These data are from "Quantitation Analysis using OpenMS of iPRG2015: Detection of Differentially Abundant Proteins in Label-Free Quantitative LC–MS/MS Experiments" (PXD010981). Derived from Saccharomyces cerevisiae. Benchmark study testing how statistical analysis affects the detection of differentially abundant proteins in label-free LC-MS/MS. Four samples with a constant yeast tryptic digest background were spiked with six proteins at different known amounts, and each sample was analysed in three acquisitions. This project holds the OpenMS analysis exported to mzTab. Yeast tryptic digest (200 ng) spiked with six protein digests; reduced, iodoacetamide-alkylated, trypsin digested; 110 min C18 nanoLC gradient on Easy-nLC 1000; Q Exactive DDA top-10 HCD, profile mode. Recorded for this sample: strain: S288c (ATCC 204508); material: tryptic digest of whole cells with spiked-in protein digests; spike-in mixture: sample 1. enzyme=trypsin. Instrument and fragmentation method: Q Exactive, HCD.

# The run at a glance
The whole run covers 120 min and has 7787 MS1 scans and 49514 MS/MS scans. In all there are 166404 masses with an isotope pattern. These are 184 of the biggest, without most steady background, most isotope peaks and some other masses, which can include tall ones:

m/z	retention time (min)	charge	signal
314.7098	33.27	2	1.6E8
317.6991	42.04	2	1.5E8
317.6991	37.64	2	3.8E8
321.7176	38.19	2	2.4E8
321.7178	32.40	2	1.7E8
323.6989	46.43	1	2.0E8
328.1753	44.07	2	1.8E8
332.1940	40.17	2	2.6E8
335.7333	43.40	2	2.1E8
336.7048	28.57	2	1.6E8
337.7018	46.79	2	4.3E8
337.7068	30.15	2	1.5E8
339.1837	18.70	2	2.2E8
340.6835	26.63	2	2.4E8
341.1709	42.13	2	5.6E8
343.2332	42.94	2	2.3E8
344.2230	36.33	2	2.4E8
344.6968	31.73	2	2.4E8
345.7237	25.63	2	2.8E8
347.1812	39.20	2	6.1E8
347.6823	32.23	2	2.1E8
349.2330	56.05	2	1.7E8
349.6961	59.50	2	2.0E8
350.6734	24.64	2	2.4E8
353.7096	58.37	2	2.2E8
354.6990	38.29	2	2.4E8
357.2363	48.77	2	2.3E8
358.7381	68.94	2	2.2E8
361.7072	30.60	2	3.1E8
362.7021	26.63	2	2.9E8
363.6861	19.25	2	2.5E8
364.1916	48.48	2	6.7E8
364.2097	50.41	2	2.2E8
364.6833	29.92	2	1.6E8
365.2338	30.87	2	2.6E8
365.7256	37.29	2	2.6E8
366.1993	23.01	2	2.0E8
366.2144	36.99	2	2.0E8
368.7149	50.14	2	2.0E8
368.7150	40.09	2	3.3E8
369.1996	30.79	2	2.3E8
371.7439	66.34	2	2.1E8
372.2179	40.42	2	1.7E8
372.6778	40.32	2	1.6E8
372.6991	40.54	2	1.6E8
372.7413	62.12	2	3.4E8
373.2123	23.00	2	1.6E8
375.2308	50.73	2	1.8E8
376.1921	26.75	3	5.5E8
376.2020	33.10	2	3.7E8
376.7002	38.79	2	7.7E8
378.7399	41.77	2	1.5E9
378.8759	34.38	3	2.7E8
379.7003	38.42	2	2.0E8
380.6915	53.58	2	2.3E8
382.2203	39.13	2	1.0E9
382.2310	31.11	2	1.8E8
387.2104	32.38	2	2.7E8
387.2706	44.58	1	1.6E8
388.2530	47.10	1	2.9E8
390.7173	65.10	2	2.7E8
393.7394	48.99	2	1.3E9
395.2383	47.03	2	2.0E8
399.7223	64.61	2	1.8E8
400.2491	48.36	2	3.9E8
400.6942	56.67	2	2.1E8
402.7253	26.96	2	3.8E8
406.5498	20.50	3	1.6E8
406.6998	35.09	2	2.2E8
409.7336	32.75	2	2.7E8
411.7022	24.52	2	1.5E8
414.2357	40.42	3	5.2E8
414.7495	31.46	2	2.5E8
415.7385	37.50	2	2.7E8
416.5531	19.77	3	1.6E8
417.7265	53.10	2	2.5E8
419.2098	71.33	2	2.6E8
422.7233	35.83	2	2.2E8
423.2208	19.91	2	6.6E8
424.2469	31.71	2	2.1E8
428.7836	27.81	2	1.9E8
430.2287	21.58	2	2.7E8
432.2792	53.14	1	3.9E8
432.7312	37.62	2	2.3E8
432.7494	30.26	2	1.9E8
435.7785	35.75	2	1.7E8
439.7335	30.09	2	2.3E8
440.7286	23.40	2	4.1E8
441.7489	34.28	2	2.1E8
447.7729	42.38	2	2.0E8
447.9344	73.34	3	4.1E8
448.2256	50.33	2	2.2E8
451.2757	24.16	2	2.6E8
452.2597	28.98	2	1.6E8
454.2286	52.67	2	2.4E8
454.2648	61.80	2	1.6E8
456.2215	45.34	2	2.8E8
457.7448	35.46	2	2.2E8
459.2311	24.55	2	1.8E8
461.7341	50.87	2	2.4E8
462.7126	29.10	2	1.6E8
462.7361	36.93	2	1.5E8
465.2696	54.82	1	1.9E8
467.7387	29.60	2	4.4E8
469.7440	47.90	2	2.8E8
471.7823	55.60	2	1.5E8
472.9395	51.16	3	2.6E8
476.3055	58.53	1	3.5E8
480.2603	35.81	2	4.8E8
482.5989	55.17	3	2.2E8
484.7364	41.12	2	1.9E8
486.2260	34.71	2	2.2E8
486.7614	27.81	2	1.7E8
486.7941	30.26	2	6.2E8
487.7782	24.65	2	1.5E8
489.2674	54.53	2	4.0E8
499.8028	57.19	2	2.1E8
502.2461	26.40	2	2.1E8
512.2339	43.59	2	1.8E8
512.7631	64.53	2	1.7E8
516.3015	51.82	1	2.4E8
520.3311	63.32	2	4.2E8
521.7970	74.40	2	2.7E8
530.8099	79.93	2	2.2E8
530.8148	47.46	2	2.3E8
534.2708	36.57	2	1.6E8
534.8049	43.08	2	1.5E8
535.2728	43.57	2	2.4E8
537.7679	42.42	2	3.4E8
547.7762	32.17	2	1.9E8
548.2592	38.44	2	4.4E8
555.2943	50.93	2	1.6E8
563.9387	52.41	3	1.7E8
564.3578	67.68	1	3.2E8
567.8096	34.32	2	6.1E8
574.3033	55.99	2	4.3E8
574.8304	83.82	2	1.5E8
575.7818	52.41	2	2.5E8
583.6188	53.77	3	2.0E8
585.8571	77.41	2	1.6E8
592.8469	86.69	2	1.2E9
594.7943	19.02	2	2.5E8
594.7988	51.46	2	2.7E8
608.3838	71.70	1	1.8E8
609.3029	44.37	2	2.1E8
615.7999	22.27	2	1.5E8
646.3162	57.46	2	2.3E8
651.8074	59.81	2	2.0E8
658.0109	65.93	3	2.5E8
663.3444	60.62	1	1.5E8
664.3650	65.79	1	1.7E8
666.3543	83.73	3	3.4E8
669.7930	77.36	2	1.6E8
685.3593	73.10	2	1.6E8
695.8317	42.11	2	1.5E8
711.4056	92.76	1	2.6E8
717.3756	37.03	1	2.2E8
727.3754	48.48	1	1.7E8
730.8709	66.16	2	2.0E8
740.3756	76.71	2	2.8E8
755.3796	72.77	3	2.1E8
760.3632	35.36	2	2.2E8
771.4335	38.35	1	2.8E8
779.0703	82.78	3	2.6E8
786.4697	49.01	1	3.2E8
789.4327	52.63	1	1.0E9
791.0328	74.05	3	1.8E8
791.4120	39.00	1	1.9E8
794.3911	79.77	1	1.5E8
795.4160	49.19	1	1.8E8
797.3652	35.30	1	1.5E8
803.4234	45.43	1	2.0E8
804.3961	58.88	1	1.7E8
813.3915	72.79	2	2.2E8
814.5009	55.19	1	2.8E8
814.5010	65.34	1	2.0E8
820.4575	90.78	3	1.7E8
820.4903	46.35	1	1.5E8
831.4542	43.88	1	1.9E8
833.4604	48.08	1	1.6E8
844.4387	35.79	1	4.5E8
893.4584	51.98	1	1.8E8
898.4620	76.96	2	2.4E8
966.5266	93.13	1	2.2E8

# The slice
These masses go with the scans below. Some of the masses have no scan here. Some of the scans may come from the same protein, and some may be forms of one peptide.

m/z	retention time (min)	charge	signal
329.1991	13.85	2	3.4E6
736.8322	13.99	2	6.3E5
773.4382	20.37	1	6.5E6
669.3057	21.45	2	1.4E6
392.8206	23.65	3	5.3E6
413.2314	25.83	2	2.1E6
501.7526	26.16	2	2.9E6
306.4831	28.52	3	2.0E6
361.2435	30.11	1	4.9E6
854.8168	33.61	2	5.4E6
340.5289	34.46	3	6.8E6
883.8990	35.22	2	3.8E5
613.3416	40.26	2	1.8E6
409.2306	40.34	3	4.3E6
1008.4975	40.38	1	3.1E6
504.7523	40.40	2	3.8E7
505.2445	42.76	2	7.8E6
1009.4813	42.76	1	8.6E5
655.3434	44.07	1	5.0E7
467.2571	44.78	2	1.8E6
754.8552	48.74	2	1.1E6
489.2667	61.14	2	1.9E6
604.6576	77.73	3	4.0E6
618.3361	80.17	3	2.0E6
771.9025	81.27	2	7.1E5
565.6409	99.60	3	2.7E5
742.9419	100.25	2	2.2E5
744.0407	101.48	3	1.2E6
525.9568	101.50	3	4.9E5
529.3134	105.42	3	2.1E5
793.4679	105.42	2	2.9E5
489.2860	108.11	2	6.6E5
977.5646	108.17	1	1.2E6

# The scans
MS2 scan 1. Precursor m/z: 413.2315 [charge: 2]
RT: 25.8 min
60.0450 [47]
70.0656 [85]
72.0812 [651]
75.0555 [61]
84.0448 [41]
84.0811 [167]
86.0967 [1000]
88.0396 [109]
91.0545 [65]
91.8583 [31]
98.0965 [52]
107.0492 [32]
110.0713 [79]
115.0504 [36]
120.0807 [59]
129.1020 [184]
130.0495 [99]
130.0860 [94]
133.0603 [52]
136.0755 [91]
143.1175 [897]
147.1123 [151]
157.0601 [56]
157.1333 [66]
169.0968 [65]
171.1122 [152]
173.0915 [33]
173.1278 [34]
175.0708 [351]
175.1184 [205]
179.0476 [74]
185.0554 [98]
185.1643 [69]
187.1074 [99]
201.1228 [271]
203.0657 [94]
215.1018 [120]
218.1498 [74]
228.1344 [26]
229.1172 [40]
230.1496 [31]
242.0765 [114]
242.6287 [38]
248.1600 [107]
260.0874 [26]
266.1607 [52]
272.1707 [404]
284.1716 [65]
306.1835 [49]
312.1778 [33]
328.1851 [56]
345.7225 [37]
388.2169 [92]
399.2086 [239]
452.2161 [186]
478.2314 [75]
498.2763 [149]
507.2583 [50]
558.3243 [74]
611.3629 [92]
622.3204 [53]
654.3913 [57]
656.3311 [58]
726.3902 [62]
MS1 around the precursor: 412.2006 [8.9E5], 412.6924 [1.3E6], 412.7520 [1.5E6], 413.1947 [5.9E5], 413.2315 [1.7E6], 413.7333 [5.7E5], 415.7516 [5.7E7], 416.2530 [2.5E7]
Candidates, best first:
* VDLVSHR, 0.99
Explained peaks:
* 60.0450 = imm(S)
* 72.0812 = imm(V)
* 86.0967 = imm(L/I)
* 88.0396 = imm(D)
* 110.0713 = imm(H)
* 175.1184 = y1
* 187.1074 = a2
* 215.1018 = b2
* 306.1835 = y5(2+)
* 312.1778 = y2
* 328.1851 = b3
* 399.2086 = y3
* 498.2763 = y4
* 611.3629 = y5
* 726.3902 = y6

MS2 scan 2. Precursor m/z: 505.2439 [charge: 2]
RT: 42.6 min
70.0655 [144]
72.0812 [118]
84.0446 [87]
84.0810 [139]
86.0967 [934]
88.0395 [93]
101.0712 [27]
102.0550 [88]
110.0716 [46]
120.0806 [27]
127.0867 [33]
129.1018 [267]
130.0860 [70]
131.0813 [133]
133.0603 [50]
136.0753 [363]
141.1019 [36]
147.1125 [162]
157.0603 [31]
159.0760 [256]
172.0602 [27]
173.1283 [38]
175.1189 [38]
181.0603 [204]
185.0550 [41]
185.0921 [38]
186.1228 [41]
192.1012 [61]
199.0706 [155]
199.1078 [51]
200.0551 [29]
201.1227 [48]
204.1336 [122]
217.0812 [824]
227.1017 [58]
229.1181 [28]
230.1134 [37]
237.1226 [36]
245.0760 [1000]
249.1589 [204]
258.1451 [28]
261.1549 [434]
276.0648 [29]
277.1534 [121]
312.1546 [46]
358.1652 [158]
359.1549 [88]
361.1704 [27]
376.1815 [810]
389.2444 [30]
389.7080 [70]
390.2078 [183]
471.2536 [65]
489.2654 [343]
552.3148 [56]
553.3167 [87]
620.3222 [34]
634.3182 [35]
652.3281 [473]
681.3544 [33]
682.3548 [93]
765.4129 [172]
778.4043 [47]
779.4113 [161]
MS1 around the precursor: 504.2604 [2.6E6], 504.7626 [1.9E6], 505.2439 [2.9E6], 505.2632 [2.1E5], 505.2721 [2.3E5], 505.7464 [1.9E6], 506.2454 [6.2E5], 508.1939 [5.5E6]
Candidates, best first:
* DEIYIN(deam)GGK, 0.99
Explained peaks:
* 84.0446 = imm(E-H2O)
* 84.0810 = imm(K-NH3)
* 86.0967 = imm(L/I)
* 88.0395 = a1
* 102.0550 = imm(E)
* 129.1018 = y1-H2O
* 130.0860 = y1-NH3
* 136.0753 = imm(Y)
* 147.1125 = y1
* 186.1228 = y2-H2O
* 201.1227 = internal IN(deam)-CO
* 204.1336 = y2
* 217.0812 = a2
* 229.1181 = internal IN(deam)
* 245.0760 = b2
* 249.1589 = internal IY-CO
* 261.1549 = y3
* 277.1534 = internal IY
* 359.1549 = y4-NH3
* 376.1815 = y4
* 489.2654 = y5
* 652.3281 = y6
* 765.4129 = y7

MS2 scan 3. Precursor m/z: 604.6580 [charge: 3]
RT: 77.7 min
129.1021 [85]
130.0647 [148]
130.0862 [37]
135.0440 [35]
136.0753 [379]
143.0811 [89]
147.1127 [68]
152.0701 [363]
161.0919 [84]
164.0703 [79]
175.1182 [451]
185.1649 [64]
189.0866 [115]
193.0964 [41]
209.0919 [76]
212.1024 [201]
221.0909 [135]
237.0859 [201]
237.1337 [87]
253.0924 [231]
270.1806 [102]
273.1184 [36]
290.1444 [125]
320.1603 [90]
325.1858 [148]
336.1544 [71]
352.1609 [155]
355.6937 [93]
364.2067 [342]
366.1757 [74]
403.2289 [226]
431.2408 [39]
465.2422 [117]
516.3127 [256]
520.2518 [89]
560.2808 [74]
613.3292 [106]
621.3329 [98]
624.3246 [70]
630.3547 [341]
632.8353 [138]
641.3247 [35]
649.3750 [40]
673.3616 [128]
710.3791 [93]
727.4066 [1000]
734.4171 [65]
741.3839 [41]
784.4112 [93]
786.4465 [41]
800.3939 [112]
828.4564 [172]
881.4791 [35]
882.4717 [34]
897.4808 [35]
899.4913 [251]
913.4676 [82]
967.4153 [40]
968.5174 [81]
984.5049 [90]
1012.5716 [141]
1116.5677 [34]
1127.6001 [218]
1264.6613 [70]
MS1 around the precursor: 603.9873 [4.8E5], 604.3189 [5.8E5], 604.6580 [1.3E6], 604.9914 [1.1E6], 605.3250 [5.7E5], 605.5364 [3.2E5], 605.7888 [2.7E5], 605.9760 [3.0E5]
Candidates, best first: unassigned

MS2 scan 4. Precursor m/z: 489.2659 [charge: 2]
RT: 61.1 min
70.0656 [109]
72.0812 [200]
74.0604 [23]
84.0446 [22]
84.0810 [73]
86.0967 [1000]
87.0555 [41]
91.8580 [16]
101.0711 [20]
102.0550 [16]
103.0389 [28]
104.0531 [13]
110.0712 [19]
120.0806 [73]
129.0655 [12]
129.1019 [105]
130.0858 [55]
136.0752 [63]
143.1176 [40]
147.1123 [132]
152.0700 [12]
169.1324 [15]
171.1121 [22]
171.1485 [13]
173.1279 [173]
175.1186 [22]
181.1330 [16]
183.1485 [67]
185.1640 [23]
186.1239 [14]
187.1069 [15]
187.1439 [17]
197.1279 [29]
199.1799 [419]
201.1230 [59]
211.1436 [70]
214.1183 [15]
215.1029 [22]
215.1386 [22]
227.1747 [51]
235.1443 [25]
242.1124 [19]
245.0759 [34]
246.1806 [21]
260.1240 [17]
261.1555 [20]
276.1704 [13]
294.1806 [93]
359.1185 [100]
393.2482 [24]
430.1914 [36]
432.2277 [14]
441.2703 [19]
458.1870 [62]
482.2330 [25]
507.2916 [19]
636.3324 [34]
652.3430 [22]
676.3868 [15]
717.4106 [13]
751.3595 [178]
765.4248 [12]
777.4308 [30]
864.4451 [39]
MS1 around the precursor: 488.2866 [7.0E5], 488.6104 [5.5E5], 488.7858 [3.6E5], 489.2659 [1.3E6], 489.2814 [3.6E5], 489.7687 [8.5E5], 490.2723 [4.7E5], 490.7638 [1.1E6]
Candidates, best first:
* LIDENVFK, 0.99
Explained peaks:
* 72.0812 = imm(V)
* 84.0446 = imm(E-H2O)
* 84.0810 = imm(K-NH3)
* 86.0967 = imm(L/I)
* 87.0555 = imm(N)
* 102.0550 = imm(E)
* 120.0806 = imm(F)
* 129.1019 = y1-H2O
* 130.0858 = y1-NH3
* 147.1123 = y1
* 186.1239 = internal NV-CO
* 199.1799 = a2
* 214.1183 = internal NV
* 227.1747 = b2
* 245.0759 = internal DE
* 276.1704 = y2-H2O
* 294.1806 = y2
* 359.1185 = internal DEN
* 393.2482 = y3
* 458.1870 = internal DENV
* 507.2916 = y4
* 636.3324 = y5
* 751.3595 = y6
* 864.4451 = y7

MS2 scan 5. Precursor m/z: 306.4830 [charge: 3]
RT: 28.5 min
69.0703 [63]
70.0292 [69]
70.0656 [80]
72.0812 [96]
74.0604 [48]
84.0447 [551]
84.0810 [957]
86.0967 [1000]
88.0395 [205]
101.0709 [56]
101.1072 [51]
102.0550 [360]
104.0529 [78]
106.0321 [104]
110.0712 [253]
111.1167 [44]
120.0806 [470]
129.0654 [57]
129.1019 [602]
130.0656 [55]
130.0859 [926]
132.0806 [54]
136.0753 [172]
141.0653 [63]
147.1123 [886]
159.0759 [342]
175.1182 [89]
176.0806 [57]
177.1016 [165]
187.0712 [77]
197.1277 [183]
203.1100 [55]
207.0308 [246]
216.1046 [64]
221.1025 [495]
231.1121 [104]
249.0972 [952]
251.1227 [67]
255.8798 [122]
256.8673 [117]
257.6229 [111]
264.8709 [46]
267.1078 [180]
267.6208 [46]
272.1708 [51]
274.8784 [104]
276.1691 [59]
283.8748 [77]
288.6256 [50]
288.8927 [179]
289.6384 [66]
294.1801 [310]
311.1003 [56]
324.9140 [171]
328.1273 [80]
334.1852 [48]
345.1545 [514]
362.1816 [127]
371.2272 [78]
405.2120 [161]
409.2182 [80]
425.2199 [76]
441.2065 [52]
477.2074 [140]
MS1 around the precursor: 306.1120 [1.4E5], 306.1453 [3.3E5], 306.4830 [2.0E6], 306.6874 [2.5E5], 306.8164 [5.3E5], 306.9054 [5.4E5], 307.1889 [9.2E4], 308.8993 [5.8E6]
Candidates, best first:
* EHIDEFK, 0.60
Explained peaks:
* 74.0604 = y1(2+)
* 84.0447 = imm(E-H2O)
* 84.0810 = imm(K-NH3)
* 86.0967 = imm(L/I)
* 88.0395 = imm(D)
* 101.1072 = imm(K)
* 102.0550 = a1
* 110.0712 = imm(H)
* 120.0806 = imm(F)
* 129.1019 = y1-H2O
* 130.0859 = y1-NH3
* 147.1123 = y1
* 203.1100 = y3-H2O(2+)
* 249.0972 = b2-H2O
* 267.1078 = b2
* 276.1691 = y2-H2O
* 294.1801 = y2
* 362.1816 = b3-H2O
* 405.2120 = y3-H2O
* 477.2074 = b4-H2O

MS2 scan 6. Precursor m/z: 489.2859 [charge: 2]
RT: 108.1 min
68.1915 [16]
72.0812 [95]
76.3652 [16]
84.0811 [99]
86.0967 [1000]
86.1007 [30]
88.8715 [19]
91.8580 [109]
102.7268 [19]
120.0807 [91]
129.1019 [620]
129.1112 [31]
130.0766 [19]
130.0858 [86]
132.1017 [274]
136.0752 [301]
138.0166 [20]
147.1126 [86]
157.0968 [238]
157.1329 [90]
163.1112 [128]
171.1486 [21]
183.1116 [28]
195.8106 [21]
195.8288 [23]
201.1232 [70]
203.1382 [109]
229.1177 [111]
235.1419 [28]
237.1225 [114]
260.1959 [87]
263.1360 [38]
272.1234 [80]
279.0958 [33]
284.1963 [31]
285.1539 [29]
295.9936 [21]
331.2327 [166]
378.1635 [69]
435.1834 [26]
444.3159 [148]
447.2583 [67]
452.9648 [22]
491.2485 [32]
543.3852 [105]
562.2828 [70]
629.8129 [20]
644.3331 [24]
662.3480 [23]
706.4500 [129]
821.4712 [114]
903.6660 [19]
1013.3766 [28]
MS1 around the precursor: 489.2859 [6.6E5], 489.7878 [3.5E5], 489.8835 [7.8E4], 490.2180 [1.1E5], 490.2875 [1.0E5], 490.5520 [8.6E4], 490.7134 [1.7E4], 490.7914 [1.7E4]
Candidates, best first:
* (carb)-LDYVLALK, 0.90
Explained peaks:
* 72.0812 = imm(V)
* 84.0811 = imm(K-NH3)
* 86.0967 = imm(L/I)
* 129.1019 = a1
* 130.0858 = y1-NH3
* 136.0752 = imm(Y)
* 147.1126 = y1
* 157.0968 = b1
* 235.1419 = internal YV-CO
* 260.1959 = y2
* 263.1360 = internal YV
* 272.1234 = b2
* 279.0958 = internal DY
* 284.1963 = internal VLA
* 331.2327 = y3
* 378.1635 = internal DYV
* 435.1834 = b3
* 444.3159 = y4
* 447.2583 = internal YVLA
* 491.2485 = internal DYVL
* 543.3852 = y5
* 706.4500 = y6
* 821.4712 = y7

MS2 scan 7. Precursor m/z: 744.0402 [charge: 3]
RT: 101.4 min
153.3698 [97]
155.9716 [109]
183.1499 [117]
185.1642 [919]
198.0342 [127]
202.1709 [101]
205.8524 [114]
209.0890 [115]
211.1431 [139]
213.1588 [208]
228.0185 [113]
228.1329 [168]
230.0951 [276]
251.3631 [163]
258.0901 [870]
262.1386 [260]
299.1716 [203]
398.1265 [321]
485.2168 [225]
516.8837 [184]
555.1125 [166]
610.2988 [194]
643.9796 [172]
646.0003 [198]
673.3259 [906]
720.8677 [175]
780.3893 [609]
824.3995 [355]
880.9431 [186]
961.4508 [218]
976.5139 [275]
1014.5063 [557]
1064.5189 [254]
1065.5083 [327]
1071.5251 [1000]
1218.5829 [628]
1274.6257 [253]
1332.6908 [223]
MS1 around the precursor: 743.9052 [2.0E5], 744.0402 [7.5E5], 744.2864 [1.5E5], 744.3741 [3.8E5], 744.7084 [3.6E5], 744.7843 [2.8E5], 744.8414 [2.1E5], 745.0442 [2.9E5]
Candidates, best first:
* LVPC(cam)LNAMLFGPHGSINFDK, 0.90
Explained peaks:
* 185.1642 = a2
* 213.1588 = b2
* 228.1329 = internal LN
* 230.0951 = internal PC(cam)-CO
* 258.0901 = internal PC(cam)
* 262.1386 = y2
* 299.1716 = internal LNA
* 485.2168 = internal PC(cam)LN
* 673.3259 = y18(3+)
* 780.3893 = y7
* 824.3995 = y15(2+)
* 880.9431 = y16(2+)
* 1014.5063 = y9
* 1071.5251 = y10
* 1218.5829 = y11

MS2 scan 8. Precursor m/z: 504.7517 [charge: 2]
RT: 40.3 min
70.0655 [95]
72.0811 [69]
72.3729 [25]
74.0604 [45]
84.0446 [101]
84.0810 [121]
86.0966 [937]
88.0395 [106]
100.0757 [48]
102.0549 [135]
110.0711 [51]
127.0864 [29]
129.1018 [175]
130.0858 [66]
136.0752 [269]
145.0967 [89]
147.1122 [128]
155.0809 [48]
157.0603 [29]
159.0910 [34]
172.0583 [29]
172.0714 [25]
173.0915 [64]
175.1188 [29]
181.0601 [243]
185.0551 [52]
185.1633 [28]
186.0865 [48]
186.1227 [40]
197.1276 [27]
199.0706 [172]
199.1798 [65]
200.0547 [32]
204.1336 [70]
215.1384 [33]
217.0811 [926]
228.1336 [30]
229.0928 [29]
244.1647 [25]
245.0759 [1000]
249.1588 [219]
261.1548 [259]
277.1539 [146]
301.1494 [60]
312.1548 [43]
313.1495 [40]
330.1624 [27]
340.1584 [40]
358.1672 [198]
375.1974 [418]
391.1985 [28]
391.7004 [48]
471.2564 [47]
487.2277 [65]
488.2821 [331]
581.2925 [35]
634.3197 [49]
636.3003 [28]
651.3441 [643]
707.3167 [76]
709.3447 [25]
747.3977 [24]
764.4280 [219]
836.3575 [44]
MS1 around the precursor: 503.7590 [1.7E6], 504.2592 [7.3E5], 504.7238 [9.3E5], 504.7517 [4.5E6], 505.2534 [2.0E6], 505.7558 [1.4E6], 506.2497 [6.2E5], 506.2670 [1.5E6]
Against scan 2, the neutral mass is about 0.98 Da lighter. Recurring here: that scan's b2, y1, y2 and y3. Moved by the same mass: that scan's y4 to 375.1974, y5 to 488.2821, y6 to 651.3441, y7 to 764.4280.
Candidates, best first:
* DEIYINGGK, 0.99
Explained peaks:
* 84.0446 = imm(E-H2O)
* 84.0810 = imm(K-NH3)
* 86.0966 = imm(L/I)
* 88.0395 = a1
* 102.0549 = imm(E)
* 129.1018 = y1-H2O
* 130.0858 = y1-NH3
* 136.0752 = imm(Y)
* 147.1122 = y1
* 172.0714 = internal NG
* 186.1227 = y2-H2O
* 204.1336 = y2
* 217.0811 = a2
* 228.1336 = internal IN
* 229.0928 = internal NGG
* 245.0759 = b2
* 249.1588 = internal IY-CO
* 261.1548 = y3
* 277.1539 = internal IY
* 330.1624 = a3
* 375.1974 = y4
* 391.1985 = internal YIN
* 471.2564 = y5-NH3
* 488.2821 = y5
* 651.3441 = y6
* 747.3977 = y7-NH3
* 764.4280 = y7

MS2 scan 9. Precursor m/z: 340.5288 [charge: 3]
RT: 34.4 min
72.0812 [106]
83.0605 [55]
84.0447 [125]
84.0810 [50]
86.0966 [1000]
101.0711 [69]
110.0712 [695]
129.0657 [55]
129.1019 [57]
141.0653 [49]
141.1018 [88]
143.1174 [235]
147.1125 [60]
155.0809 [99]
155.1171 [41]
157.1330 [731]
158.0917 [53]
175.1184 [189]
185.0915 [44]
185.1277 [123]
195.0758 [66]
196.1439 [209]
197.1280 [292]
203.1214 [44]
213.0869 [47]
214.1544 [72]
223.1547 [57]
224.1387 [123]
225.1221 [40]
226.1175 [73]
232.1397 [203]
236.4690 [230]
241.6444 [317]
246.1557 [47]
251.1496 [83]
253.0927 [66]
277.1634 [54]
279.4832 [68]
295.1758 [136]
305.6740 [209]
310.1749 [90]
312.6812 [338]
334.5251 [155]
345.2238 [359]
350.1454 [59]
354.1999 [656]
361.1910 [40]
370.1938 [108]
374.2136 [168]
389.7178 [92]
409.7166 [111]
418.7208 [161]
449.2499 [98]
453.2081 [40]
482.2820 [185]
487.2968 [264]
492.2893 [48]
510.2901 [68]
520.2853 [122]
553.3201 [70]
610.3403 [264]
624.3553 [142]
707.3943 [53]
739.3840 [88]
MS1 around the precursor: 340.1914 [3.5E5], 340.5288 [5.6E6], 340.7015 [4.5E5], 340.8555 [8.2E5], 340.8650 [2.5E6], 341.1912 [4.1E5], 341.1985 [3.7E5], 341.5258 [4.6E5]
Candidates, best first:
* QLAPGAHLGR, 0.99
Explained peaks:
* 84.0447 = imm(Q-NH3)
* 86.0966 = imm(L/I)
* 101.0711 = a1
* 110.0712 = imm(H)
* 129.0657 = internal GA
* 155.0809 = internal PG
* 157.1330 = internal LA-CO
* 158.0917 = y1-NH3
* 175.1184 = y1
* 185.1277 = internal LA
* 214.1544 = a2
* 223.1547 = internal HL-CO
* 224.1387 = b2-H2O
* 225.1221 = b2-NH3
* 226.1175 = internal APG
* 232.1397 = y2
* 236.4690 = y7(3+)
* 241.6444 = y4(2+)
* 251.1496 = internal HL
* 277.1634 = y5(2+)
* 295.1758 = b3-H2O
* 305.6740 = y6(2+)
* 334.5251 = precursor-H2O(3+)
* 345.2238 = y3
* 354.1999 = y7(2+)
* 389.7178 = y8(2+)
* 449.2499 = b5-H2O
* 482.2820 = y4
* 510.2901 = precursor(2+)
* 520.2853 = b6-H2O
* 553.3201 = y5
* 610.3403 = y6
* 707.3943 = y7

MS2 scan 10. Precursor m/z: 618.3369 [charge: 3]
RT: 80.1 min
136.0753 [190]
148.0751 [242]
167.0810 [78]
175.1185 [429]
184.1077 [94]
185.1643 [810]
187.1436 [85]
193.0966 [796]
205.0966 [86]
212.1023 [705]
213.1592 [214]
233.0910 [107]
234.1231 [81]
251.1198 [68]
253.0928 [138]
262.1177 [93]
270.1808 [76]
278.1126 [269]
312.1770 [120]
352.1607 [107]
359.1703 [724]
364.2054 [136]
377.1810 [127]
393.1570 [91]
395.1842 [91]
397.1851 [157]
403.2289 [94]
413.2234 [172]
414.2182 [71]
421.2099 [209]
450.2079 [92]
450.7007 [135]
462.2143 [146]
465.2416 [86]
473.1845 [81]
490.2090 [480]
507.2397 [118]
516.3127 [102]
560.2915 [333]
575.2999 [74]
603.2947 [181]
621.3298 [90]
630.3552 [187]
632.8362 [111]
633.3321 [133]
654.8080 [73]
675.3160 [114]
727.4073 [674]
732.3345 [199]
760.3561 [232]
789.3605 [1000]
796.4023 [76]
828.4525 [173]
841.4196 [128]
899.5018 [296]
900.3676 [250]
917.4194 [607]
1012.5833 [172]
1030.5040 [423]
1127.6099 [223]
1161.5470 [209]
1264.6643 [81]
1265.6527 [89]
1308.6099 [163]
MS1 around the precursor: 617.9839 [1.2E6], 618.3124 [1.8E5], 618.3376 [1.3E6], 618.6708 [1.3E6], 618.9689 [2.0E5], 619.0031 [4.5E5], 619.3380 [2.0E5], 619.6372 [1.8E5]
Candidates, best first:
* (cam)-YGVIVHDIATPNLIDR, 0.70
Explained peaks:
* 136.0753 = imm(Y)
* 175.1185 = y1
* 193.0966 = a1
* 270.1808 = internal GVI
* 278.1126 = b2
* 352.1607 = internal VHD
* 359.1703 = b3-H2O
* 364.2054 = y6(2+)
* 377.1810 = b3
* 403.2289 = y3
* 421.2099 = b7(2+)
* 465.2416 = internal IVHD
* 516.3127 = y4
* 630.3552 = y5
* 632.8362 = y11(2+)
* 633.3321 = y11(2+)+i
* 727.4073 = y6
* 828.4525 = y7
* 841.4196 = b7
* 899.5018 = y8
* 1012.5833 = y9
* 1127.6099 = y10
* 1264.6643 = y11

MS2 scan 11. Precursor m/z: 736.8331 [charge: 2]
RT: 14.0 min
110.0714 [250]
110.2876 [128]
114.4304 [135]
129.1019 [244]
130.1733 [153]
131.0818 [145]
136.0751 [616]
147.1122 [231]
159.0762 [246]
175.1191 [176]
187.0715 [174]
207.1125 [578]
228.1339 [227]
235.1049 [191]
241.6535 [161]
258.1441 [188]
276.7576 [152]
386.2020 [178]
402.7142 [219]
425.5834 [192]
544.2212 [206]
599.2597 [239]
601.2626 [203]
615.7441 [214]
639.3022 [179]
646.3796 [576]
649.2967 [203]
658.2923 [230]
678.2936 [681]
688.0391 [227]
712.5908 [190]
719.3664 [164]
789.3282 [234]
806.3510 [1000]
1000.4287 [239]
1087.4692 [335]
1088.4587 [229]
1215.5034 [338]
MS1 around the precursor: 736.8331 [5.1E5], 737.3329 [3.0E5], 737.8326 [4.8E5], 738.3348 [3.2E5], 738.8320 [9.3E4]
Candidates, best first:
* SAVQSGHQGSNNMR, 0.99
Explained peaks:
* 110.0714 = imm(H)
* 131.0818 = a2
* 159.0762 = b2
* 175.1191 = y1
* 228.1339 = internal VQ
* 258.1441 = b3
* 386.2020 = b4
* 599.2597 = y11-H2O(2+)
* 649.2967 = b7-H2O
* 678.2936 = y6
* 789.3282 = y7-NH3
* 806.3510 = y7
* 1000.4287 = y9
* 1087.4692 = y10

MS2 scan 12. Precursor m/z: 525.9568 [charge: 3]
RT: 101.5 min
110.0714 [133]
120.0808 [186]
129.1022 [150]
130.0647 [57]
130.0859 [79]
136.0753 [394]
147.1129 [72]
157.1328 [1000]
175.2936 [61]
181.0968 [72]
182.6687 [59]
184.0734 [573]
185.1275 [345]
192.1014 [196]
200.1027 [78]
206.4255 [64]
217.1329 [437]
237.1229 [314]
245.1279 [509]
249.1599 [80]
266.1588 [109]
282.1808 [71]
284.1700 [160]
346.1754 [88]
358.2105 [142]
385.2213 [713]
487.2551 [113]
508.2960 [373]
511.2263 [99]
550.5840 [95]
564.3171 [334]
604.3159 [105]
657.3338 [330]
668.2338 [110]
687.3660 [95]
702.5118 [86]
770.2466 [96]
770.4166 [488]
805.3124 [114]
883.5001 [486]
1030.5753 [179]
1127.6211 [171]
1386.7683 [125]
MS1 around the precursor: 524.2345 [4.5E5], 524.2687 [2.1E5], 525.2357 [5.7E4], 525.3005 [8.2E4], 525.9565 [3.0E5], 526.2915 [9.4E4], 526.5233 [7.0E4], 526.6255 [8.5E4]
Candidates, best first:
* ALYTPFLLMELHK, 0.99
Explained peaks:
* 110.0714 = imm(H)
* 120.0808 = imm(F)
* 129.1022 = y1-H2O
* 130.0859 = y1-NH3
* 136.0753 = imm(Y)
* 147.1129 = y1
* 157.1328 = a2
* 185.1275 = b2
* 217.1329 = internal PF-CO
* 245.1279 = internal PF
* 266.1588 = y2-H2O
* 284.1700 = y2
* 346.1754 = internal TPF
* 358.2105 = internal PFL
* 487.2551 = internal LLME
* 511.2263 = internal MELH
* 564.3171 = y9(2+)
* 657.3338 = y5
* 687.3660 = y11-H2O(2+)
* 770.4166 = y6
* 883.5001 = y7
* 1030.5753 = y8
* 1127.6211 = y9

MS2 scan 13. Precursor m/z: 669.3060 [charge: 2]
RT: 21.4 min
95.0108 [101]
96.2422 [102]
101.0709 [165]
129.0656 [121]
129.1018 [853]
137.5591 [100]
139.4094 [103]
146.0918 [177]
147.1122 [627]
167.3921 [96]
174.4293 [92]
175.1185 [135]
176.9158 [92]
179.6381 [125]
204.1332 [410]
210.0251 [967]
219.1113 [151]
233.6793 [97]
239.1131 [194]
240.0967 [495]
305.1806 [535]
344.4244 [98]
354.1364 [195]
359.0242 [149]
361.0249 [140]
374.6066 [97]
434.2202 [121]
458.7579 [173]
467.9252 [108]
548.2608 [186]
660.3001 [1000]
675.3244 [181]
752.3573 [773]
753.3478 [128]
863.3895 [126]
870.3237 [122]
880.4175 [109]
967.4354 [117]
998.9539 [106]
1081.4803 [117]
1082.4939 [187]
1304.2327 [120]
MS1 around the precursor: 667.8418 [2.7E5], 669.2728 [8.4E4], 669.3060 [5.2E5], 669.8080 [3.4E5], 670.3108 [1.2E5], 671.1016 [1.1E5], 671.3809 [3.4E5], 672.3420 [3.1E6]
Candidates, best first:
* QQNSQGFNESAK, 0.99
Explained peaks:
* 101.0709 = a1
* 129.1018 = y1-H2O
* 147.1122 = y1
* 239.1131 = b2-H2O
* 240.0967 = b2-NH3
* 305.1806 = y3
* 354.1364 = b3-NH3
* 434.2202 = y4
* 548.2608 = y5
* 660.3001 = precursor-H2O(2+)
* 752.3573 = y7
* 863.3895 = y8-NH3
* 880.4175 = y8
* 967.4354 = y9
* 1081.4803 = y10

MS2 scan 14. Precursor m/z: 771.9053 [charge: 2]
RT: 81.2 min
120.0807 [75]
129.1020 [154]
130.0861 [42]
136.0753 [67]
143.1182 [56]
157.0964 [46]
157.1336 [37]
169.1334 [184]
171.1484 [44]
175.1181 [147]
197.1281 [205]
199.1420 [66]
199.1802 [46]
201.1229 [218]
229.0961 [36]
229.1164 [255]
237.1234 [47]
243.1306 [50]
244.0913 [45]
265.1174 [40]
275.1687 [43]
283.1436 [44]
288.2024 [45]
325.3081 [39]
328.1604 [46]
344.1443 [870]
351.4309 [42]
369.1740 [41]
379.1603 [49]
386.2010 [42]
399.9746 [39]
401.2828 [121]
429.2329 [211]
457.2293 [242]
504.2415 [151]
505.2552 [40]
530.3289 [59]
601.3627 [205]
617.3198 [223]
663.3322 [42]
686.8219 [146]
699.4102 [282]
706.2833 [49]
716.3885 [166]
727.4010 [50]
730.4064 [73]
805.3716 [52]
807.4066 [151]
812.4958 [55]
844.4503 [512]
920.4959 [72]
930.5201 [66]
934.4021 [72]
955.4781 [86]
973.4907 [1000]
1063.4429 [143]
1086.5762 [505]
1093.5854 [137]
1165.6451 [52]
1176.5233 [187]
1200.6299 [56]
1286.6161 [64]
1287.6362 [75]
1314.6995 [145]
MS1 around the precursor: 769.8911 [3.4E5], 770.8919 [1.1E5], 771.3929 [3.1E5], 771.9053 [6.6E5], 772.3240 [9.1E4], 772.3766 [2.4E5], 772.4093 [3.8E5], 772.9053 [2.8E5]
Candidates, best first:
* IDDLIENEAEIIR, 0.99
Explained peaks:
* 175.1181 = y1
* 201.1229 = a2
* 229.1164 = b2
* 244.0913 = internal EN
* 288.2024 = y2
* 344.1443 = b3
* 401.2828 = y3
* 429.2329 = a4
* 457.2293 = b4
* 530.3289 = y4
* 601.3627 = y5
* 730.4064 = y6
* 844.4503 = y7
* 955.4781 = y8-H2O
* 973.4907 = y8
* 1086.5762 = y9
* 1314.6995 = y11

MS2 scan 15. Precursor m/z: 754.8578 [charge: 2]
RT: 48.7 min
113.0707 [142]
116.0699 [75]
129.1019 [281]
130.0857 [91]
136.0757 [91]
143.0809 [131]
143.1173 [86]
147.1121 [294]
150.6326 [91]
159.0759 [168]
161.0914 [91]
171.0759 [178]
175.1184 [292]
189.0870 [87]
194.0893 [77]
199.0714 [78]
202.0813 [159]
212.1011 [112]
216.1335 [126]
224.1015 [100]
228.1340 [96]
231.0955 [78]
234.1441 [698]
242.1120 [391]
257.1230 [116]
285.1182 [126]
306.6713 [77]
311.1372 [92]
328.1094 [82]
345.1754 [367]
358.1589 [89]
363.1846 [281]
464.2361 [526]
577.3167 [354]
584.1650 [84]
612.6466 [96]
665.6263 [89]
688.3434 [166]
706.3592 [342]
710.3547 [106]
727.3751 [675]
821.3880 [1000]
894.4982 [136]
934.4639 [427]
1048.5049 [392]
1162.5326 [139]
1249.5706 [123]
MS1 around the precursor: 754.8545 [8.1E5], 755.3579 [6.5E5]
Candidates, best first:
* ASTSNNLDELTESK, 0.99
Explained peaks:
* 129.1019 = y1-H2O
* 130.0857 = y1-NH3
* 147.1121 = y1
* 159.0759 = b2
* 161.0914 = internal ST-CO
* 171.0759 = internal ST-H2O
* 189.0870 = internal ST
* 202.0813 = internal SN
* 216.1335 = y2-H2O
* 228.1340 = internal NL
* 231.0955 = internal TE
* 234.1441 = y2
* 242.1120 = b3-H2O
* 345.1754 = y3-H2O
* 358.1589 = internal LDE
* 363.1846 = y3
* 464.2361 = y4
* 577.3167 = y5
* 688.3434 = y6-H2O
* 706.3592 = y6
* 821.3880 = y7
* 934.4639 = y8
* 1048.5049 = y9
* 1249.5706 = y11

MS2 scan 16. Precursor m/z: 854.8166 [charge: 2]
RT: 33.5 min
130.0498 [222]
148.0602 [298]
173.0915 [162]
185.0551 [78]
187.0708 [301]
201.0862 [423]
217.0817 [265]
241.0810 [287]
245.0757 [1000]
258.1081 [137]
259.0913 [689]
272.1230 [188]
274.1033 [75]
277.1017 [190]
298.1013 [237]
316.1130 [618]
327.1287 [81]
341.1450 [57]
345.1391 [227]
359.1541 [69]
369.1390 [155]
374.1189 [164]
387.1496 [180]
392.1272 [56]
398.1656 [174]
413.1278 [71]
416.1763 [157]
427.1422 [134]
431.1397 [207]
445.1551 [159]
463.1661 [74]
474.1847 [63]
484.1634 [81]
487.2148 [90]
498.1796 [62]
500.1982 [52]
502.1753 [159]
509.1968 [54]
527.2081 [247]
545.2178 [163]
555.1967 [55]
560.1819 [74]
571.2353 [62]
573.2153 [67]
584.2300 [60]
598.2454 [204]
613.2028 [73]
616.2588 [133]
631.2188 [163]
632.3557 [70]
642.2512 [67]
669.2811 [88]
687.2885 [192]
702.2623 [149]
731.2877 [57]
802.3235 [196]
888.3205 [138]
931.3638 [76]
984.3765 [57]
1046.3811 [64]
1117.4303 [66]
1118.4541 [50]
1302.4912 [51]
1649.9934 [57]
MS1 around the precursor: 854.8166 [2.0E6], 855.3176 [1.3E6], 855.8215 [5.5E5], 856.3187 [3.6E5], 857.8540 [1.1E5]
Candidates, best first:
* AEASGEAADEADEADEE, 0.99
Explained peaks:
* 130.0498 = y1-H2O
* 148.0602 = y1
* 173.0915 = a2
* 187.0708 = internal GE
* 201.0862 = b2
* 217.0817 = internal DE-CO
* 245.0757 = internal DE
* 258.1081 = internal GEA
* 259.0913 = y2-H2O
* 272.1230 = b3
* 274.1033 = internal SGE
* 277.1017 = y2
* 298.1013 = internal ADE-H2O
* 316.1130 = internal ADE
* 341.1450 = b4-H2O
* 345.1391 = internal EASG
* 359.1541 = b4
* 374.1189 = y3-H2O
* 387.1496 = internal EAAD
* 392.1272 = y3
* 398.1656 = b5-H2O
* 416.1763 = b5
* 431.1397 = internal DEAD
* 445.1551 = y4-H2O
* 463.1661 = y4
* 527.2081 = b6-H2O
* 545.2178 = b6
* 598.2454 = b7-H2O
* 616.2588 = b7
* 669.2811 = b8-H2O
* 687.2885 = b8
* 802.3235 = b9
* 931.3638 = b10
* 984.3765 = b11-H2O
* 1117.4303 = b12

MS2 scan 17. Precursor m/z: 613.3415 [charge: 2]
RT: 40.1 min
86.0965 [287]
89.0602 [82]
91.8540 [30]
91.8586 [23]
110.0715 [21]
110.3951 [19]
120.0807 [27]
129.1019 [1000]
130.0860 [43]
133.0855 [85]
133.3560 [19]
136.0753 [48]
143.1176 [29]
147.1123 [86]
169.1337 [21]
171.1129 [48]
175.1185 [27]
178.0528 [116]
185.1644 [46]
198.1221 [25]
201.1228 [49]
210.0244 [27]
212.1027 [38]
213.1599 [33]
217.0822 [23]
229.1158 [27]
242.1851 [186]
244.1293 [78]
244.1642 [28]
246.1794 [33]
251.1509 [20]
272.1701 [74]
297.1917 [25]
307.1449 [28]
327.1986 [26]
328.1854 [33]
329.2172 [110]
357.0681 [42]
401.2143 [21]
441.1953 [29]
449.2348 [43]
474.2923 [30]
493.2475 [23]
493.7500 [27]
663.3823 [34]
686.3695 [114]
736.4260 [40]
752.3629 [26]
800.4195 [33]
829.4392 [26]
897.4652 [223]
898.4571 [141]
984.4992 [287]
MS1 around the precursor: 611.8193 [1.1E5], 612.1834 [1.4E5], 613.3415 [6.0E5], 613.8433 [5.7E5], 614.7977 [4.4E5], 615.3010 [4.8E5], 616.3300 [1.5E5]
Candidates, best first:
* IKSPNPDEVVK, 0.99
Explained peaks:
* 86.0965 = imm(L/I)
* 129.1019 = y1-H2O
* 130.0860 = y1-NH3
* 147.1123 = y1
* 242.1851 = b2
* 246.1794 = y2
* 328.1854 = internal EVV
* 329.2172 = b3
* 441.1953 = internal PDEV
* 449.2348 = y8(2+)
* 474.2923 = y4
* 686.3695 = y6
* 800.4195 = y7
* 897.4652 = y8
* 984.4992 = y9

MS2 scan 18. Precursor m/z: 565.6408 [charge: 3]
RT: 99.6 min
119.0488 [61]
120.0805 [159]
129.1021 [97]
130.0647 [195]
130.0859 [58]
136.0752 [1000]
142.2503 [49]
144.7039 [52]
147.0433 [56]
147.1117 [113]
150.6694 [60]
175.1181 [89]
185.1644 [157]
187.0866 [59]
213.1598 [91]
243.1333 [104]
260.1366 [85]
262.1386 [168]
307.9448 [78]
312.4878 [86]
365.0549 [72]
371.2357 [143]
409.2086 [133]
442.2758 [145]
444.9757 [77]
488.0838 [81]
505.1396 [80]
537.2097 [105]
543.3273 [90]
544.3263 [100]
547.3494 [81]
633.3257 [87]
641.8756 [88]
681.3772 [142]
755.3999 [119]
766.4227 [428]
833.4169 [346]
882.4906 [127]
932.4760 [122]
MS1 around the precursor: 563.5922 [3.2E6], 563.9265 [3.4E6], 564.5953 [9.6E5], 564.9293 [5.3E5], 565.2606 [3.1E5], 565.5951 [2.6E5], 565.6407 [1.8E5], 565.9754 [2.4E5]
Candidates, best first:
* YGILRDDVLQLFDK, 0.99
Explained peaks:
* 120.0805 = imm(F)
* 129.1021 = y1-H2O
* 130.0859 = y1-NH3
* 136.0752 = imm(Y)
* 147.1117 = y1
* 185.1644 = internal VL-CO
* 213.1598 = internal VL
* 262.1386 = y2
* 409.2086 = y3
* 633.3257 = y5-NH3
* 681.3772 = y11(2+)
* 766.4227 = y13(2+)
* 833.4169 = b7
* 932.4760 = b8

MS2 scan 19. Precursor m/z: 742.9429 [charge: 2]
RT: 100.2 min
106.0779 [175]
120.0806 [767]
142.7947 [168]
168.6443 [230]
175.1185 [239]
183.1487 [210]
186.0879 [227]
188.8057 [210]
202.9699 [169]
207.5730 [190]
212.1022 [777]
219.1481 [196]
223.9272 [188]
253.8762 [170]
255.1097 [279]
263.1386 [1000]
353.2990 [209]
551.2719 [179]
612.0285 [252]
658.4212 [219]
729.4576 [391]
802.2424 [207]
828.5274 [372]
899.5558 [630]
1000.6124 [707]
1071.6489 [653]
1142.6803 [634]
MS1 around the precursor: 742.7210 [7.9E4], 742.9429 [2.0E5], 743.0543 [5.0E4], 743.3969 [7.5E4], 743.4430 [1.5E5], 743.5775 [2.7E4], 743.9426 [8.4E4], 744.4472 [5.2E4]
Candidates, best first:
* ASAIAATAVASLVLAR, 0.99
Explained peaks:
* 175.1185 = y1
* 212.1022 = b3-H2O
* 658.4212 = y6
* 729.4576 = y7
* 828.5274 = y8
* 899.5558 = y9
* 1000.6124 = y10
* 1071.6489 = y11
* 1142.6803 = y12

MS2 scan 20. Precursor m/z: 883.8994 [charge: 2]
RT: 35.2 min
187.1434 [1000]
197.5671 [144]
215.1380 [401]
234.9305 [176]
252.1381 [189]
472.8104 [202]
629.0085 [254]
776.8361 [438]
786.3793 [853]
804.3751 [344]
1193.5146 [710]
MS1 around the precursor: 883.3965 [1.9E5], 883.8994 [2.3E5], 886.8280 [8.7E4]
Candidates, best first:
* TLTEQEMEERENEK isolated at M+1, 0.60
Explained peaks:
* 187.1434 = a2
* 215.1380 = b2
* 786.3793 = y6-H2O
* 804.3751 = y6
* 1193.5146 = y9

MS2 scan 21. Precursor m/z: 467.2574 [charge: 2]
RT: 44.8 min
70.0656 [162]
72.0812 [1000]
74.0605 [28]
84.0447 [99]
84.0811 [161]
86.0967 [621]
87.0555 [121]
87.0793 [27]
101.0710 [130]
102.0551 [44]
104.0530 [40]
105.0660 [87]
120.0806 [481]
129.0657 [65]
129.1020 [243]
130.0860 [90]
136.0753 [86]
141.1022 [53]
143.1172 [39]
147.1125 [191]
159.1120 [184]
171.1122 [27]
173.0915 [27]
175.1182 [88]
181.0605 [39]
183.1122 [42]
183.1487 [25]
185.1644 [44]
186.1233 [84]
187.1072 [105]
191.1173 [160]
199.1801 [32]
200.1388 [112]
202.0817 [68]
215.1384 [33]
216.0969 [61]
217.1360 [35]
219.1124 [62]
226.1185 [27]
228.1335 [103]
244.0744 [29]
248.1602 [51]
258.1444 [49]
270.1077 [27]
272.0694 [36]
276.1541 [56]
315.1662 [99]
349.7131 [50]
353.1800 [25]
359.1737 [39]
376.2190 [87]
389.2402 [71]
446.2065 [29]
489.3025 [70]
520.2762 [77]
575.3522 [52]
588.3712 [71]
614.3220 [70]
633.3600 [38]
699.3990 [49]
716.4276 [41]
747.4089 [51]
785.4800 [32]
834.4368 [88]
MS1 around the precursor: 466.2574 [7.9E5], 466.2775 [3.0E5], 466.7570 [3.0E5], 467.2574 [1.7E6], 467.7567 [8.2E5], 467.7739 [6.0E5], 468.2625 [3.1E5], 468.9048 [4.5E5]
Candidates, best first:
* VSNIMIEK, 0.99
Explained peaks:
* 72.0812 = imm(V)
* 84.0447 = imm(E-H2O)
* 84.0811 = imm(K-NH3)
* 86.0967 = imm(L/I)
* 87.0555 = imm(N)
* 102.0551 = imm(E)
* 104.0530 = imm(M)
* 129.1020 = y1-H2O
* 130.0860 = y1-NH3
* 147.1125 = y1
* 159.1120 = a2
* 187.1072 = b2
* 200.1388 = internal NI-CO
* 202.0817 = internal SN
* 228.1335 = internal NI
* 258.1444 = y2-H2O
* 276.1541 = y2
* 315.1662 = internal SNI
* 359.1737 = internal NIM
* 389.2402 = y3
* 446.2065 = internal SNIM
* 520.2762 = y4
* 633.3600 = y5
* 747.4089 = y6
* 834.4368 = y7

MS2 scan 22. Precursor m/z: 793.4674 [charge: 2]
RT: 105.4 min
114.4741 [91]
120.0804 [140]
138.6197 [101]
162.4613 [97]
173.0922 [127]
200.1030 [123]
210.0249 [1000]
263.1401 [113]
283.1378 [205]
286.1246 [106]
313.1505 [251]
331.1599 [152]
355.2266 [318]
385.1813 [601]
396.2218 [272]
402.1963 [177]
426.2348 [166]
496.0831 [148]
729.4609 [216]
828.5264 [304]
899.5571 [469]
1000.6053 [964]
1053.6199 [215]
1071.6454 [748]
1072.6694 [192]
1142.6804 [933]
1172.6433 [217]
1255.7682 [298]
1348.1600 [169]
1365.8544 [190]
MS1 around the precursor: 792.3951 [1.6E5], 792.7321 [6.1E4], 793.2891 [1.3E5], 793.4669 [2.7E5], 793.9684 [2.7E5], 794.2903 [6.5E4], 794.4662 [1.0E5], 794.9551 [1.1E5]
Relative to scan 19, this peptide measures about 101.05 Da heavier. The peaks in common include scan 19's y7, y8, y9, y10, y11 and y12.
Candidates, best first:
* TASAIAATAVASLVLAR, 0.99
Explained peaks:
* 173.0922 = b2
* 313.1505 = b4-H2O
* 331.1599 = b4
* 426.2348 = b5-H2O
* 729.4609 = y7
* 828.5264 = y8
* 899.5571 = y9
* 1000.6053 = y10
* 1071.6454 = y11
* 1142.6804 = y12
* 1255.7682 = y13

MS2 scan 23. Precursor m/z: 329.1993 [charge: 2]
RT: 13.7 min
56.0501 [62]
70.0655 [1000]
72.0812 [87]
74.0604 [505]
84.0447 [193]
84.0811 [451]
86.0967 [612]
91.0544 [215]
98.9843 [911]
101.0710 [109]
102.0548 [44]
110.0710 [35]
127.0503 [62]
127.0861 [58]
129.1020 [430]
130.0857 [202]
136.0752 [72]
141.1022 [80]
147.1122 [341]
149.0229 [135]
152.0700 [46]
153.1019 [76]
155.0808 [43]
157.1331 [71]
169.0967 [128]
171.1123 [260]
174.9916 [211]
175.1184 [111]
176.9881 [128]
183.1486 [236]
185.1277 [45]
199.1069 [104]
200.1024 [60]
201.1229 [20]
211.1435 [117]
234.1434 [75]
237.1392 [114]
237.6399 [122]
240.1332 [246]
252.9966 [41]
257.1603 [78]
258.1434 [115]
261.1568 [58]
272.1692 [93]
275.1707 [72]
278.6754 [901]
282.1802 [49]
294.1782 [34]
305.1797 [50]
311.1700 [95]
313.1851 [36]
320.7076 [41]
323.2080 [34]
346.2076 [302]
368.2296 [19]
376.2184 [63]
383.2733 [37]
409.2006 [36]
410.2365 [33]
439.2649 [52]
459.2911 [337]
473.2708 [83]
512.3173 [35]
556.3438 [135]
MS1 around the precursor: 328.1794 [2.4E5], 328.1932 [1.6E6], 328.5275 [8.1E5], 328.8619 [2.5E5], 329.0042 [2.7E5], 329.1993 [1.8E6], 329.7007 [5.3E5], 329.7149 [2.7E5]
Candidates, best first: not identified

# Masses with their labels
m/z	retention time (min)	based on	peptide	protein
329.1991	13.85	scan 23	unassigned	-
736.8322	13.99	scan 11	SAVQSGHQGSNNMR	GAD1
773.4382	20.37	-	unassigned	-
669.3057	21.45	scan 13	QQNSQGFNESAK	SFT2
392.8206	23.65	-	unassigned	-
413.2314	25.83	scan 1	VDLVSHR	GNP1
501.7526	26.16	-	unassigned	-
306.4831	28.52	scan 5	EHIDEFK (uncertain)	UGP1, if the peptide is right
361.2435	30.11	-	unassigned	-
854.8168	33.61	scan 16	AEASGEAADEADEADEE	RPS9A
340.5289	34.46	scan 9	QLAPGAHLGR	RPL4B (or a close relative)
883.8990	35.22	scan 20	TLTEQEMEERENEK isolated at M+1 (uncertain)	TFA1, if the peptide is right
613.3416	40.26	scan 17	IKSPNPDEVVK	UGP1
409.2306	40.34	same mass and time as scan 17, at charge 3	IKSPNPDEVVK	UGP1
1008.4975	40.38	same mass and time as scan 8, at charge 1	DEIYINGGK	PSA1
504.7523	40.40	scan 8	DEIYINGGK	PSA1
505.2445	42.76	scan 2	DEIYIN(deam)GGK	PSA1
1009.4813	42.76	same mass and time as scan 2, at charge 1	DEIYIN(deam)GGK	PSA1
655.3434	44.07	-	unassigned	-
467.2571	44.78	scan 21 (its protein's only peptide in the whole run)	VSNIMIEK	YGL041W-A (rests on one peptide)
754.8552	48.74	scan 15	ASTSNNLDELTESK	BEM3
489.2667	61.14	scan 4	LIDENVFK	MKT1
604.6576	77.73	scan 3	unassigned	-
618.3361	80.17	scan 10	(cam)-YGVIVHDIATPNLIDR (uncertain)	PSA1, if the peptide is right
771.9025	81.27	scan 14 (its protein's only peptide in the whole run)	IDDLIENEAEIIR	SIW14 (rests on one peptide)
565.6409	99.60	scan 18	YGILRDDVLQLFDK	BEM3
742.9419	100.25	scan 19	ASAIAATAVASLVLAR	RPL4B (or a close relative)
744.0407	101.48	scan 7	LVPC(cam)LNAMLFGPHGSINFDK	POL5
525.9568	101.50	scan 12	ALYTPFLLMELHK	NUP84
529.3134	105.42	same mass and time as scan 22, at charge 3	TASAIAATAVASLVLAR	RPL4B (or a close relative)
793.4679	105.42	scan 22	TASAIAATAVASLVLAR	RPL4B (or a close relative)
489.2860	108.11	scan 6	(carb)-LDYVLALK	RPS9A (or a close relative)
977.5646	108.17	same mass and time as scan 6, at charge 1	(carb)-LDYVLALK	RPS9A (or a close relative)

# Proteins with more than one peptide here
- Scans 6 and 16: 2 peptides of Small ribosomal subunit protein uS4A (RPS9A, O13516). These scans cover residues 93-100 and 181-197 of its 197 residues. 1 of the peptides could also come from a close relative.
- Scans 9, 19 and 22: 3 peptides of Large ribosomal subunit protein uL4B (RPL4B, P49626). These scans cover residues 122-138 and 237-246 of its 362 residues. Each could also come from a close relative.
- Scans 15 and 18: 2 peptides of GTPase-activating protein BEM3 (BEM3, P32873). These scans cover residues 258-271 and 659-672 of its 1128 residues.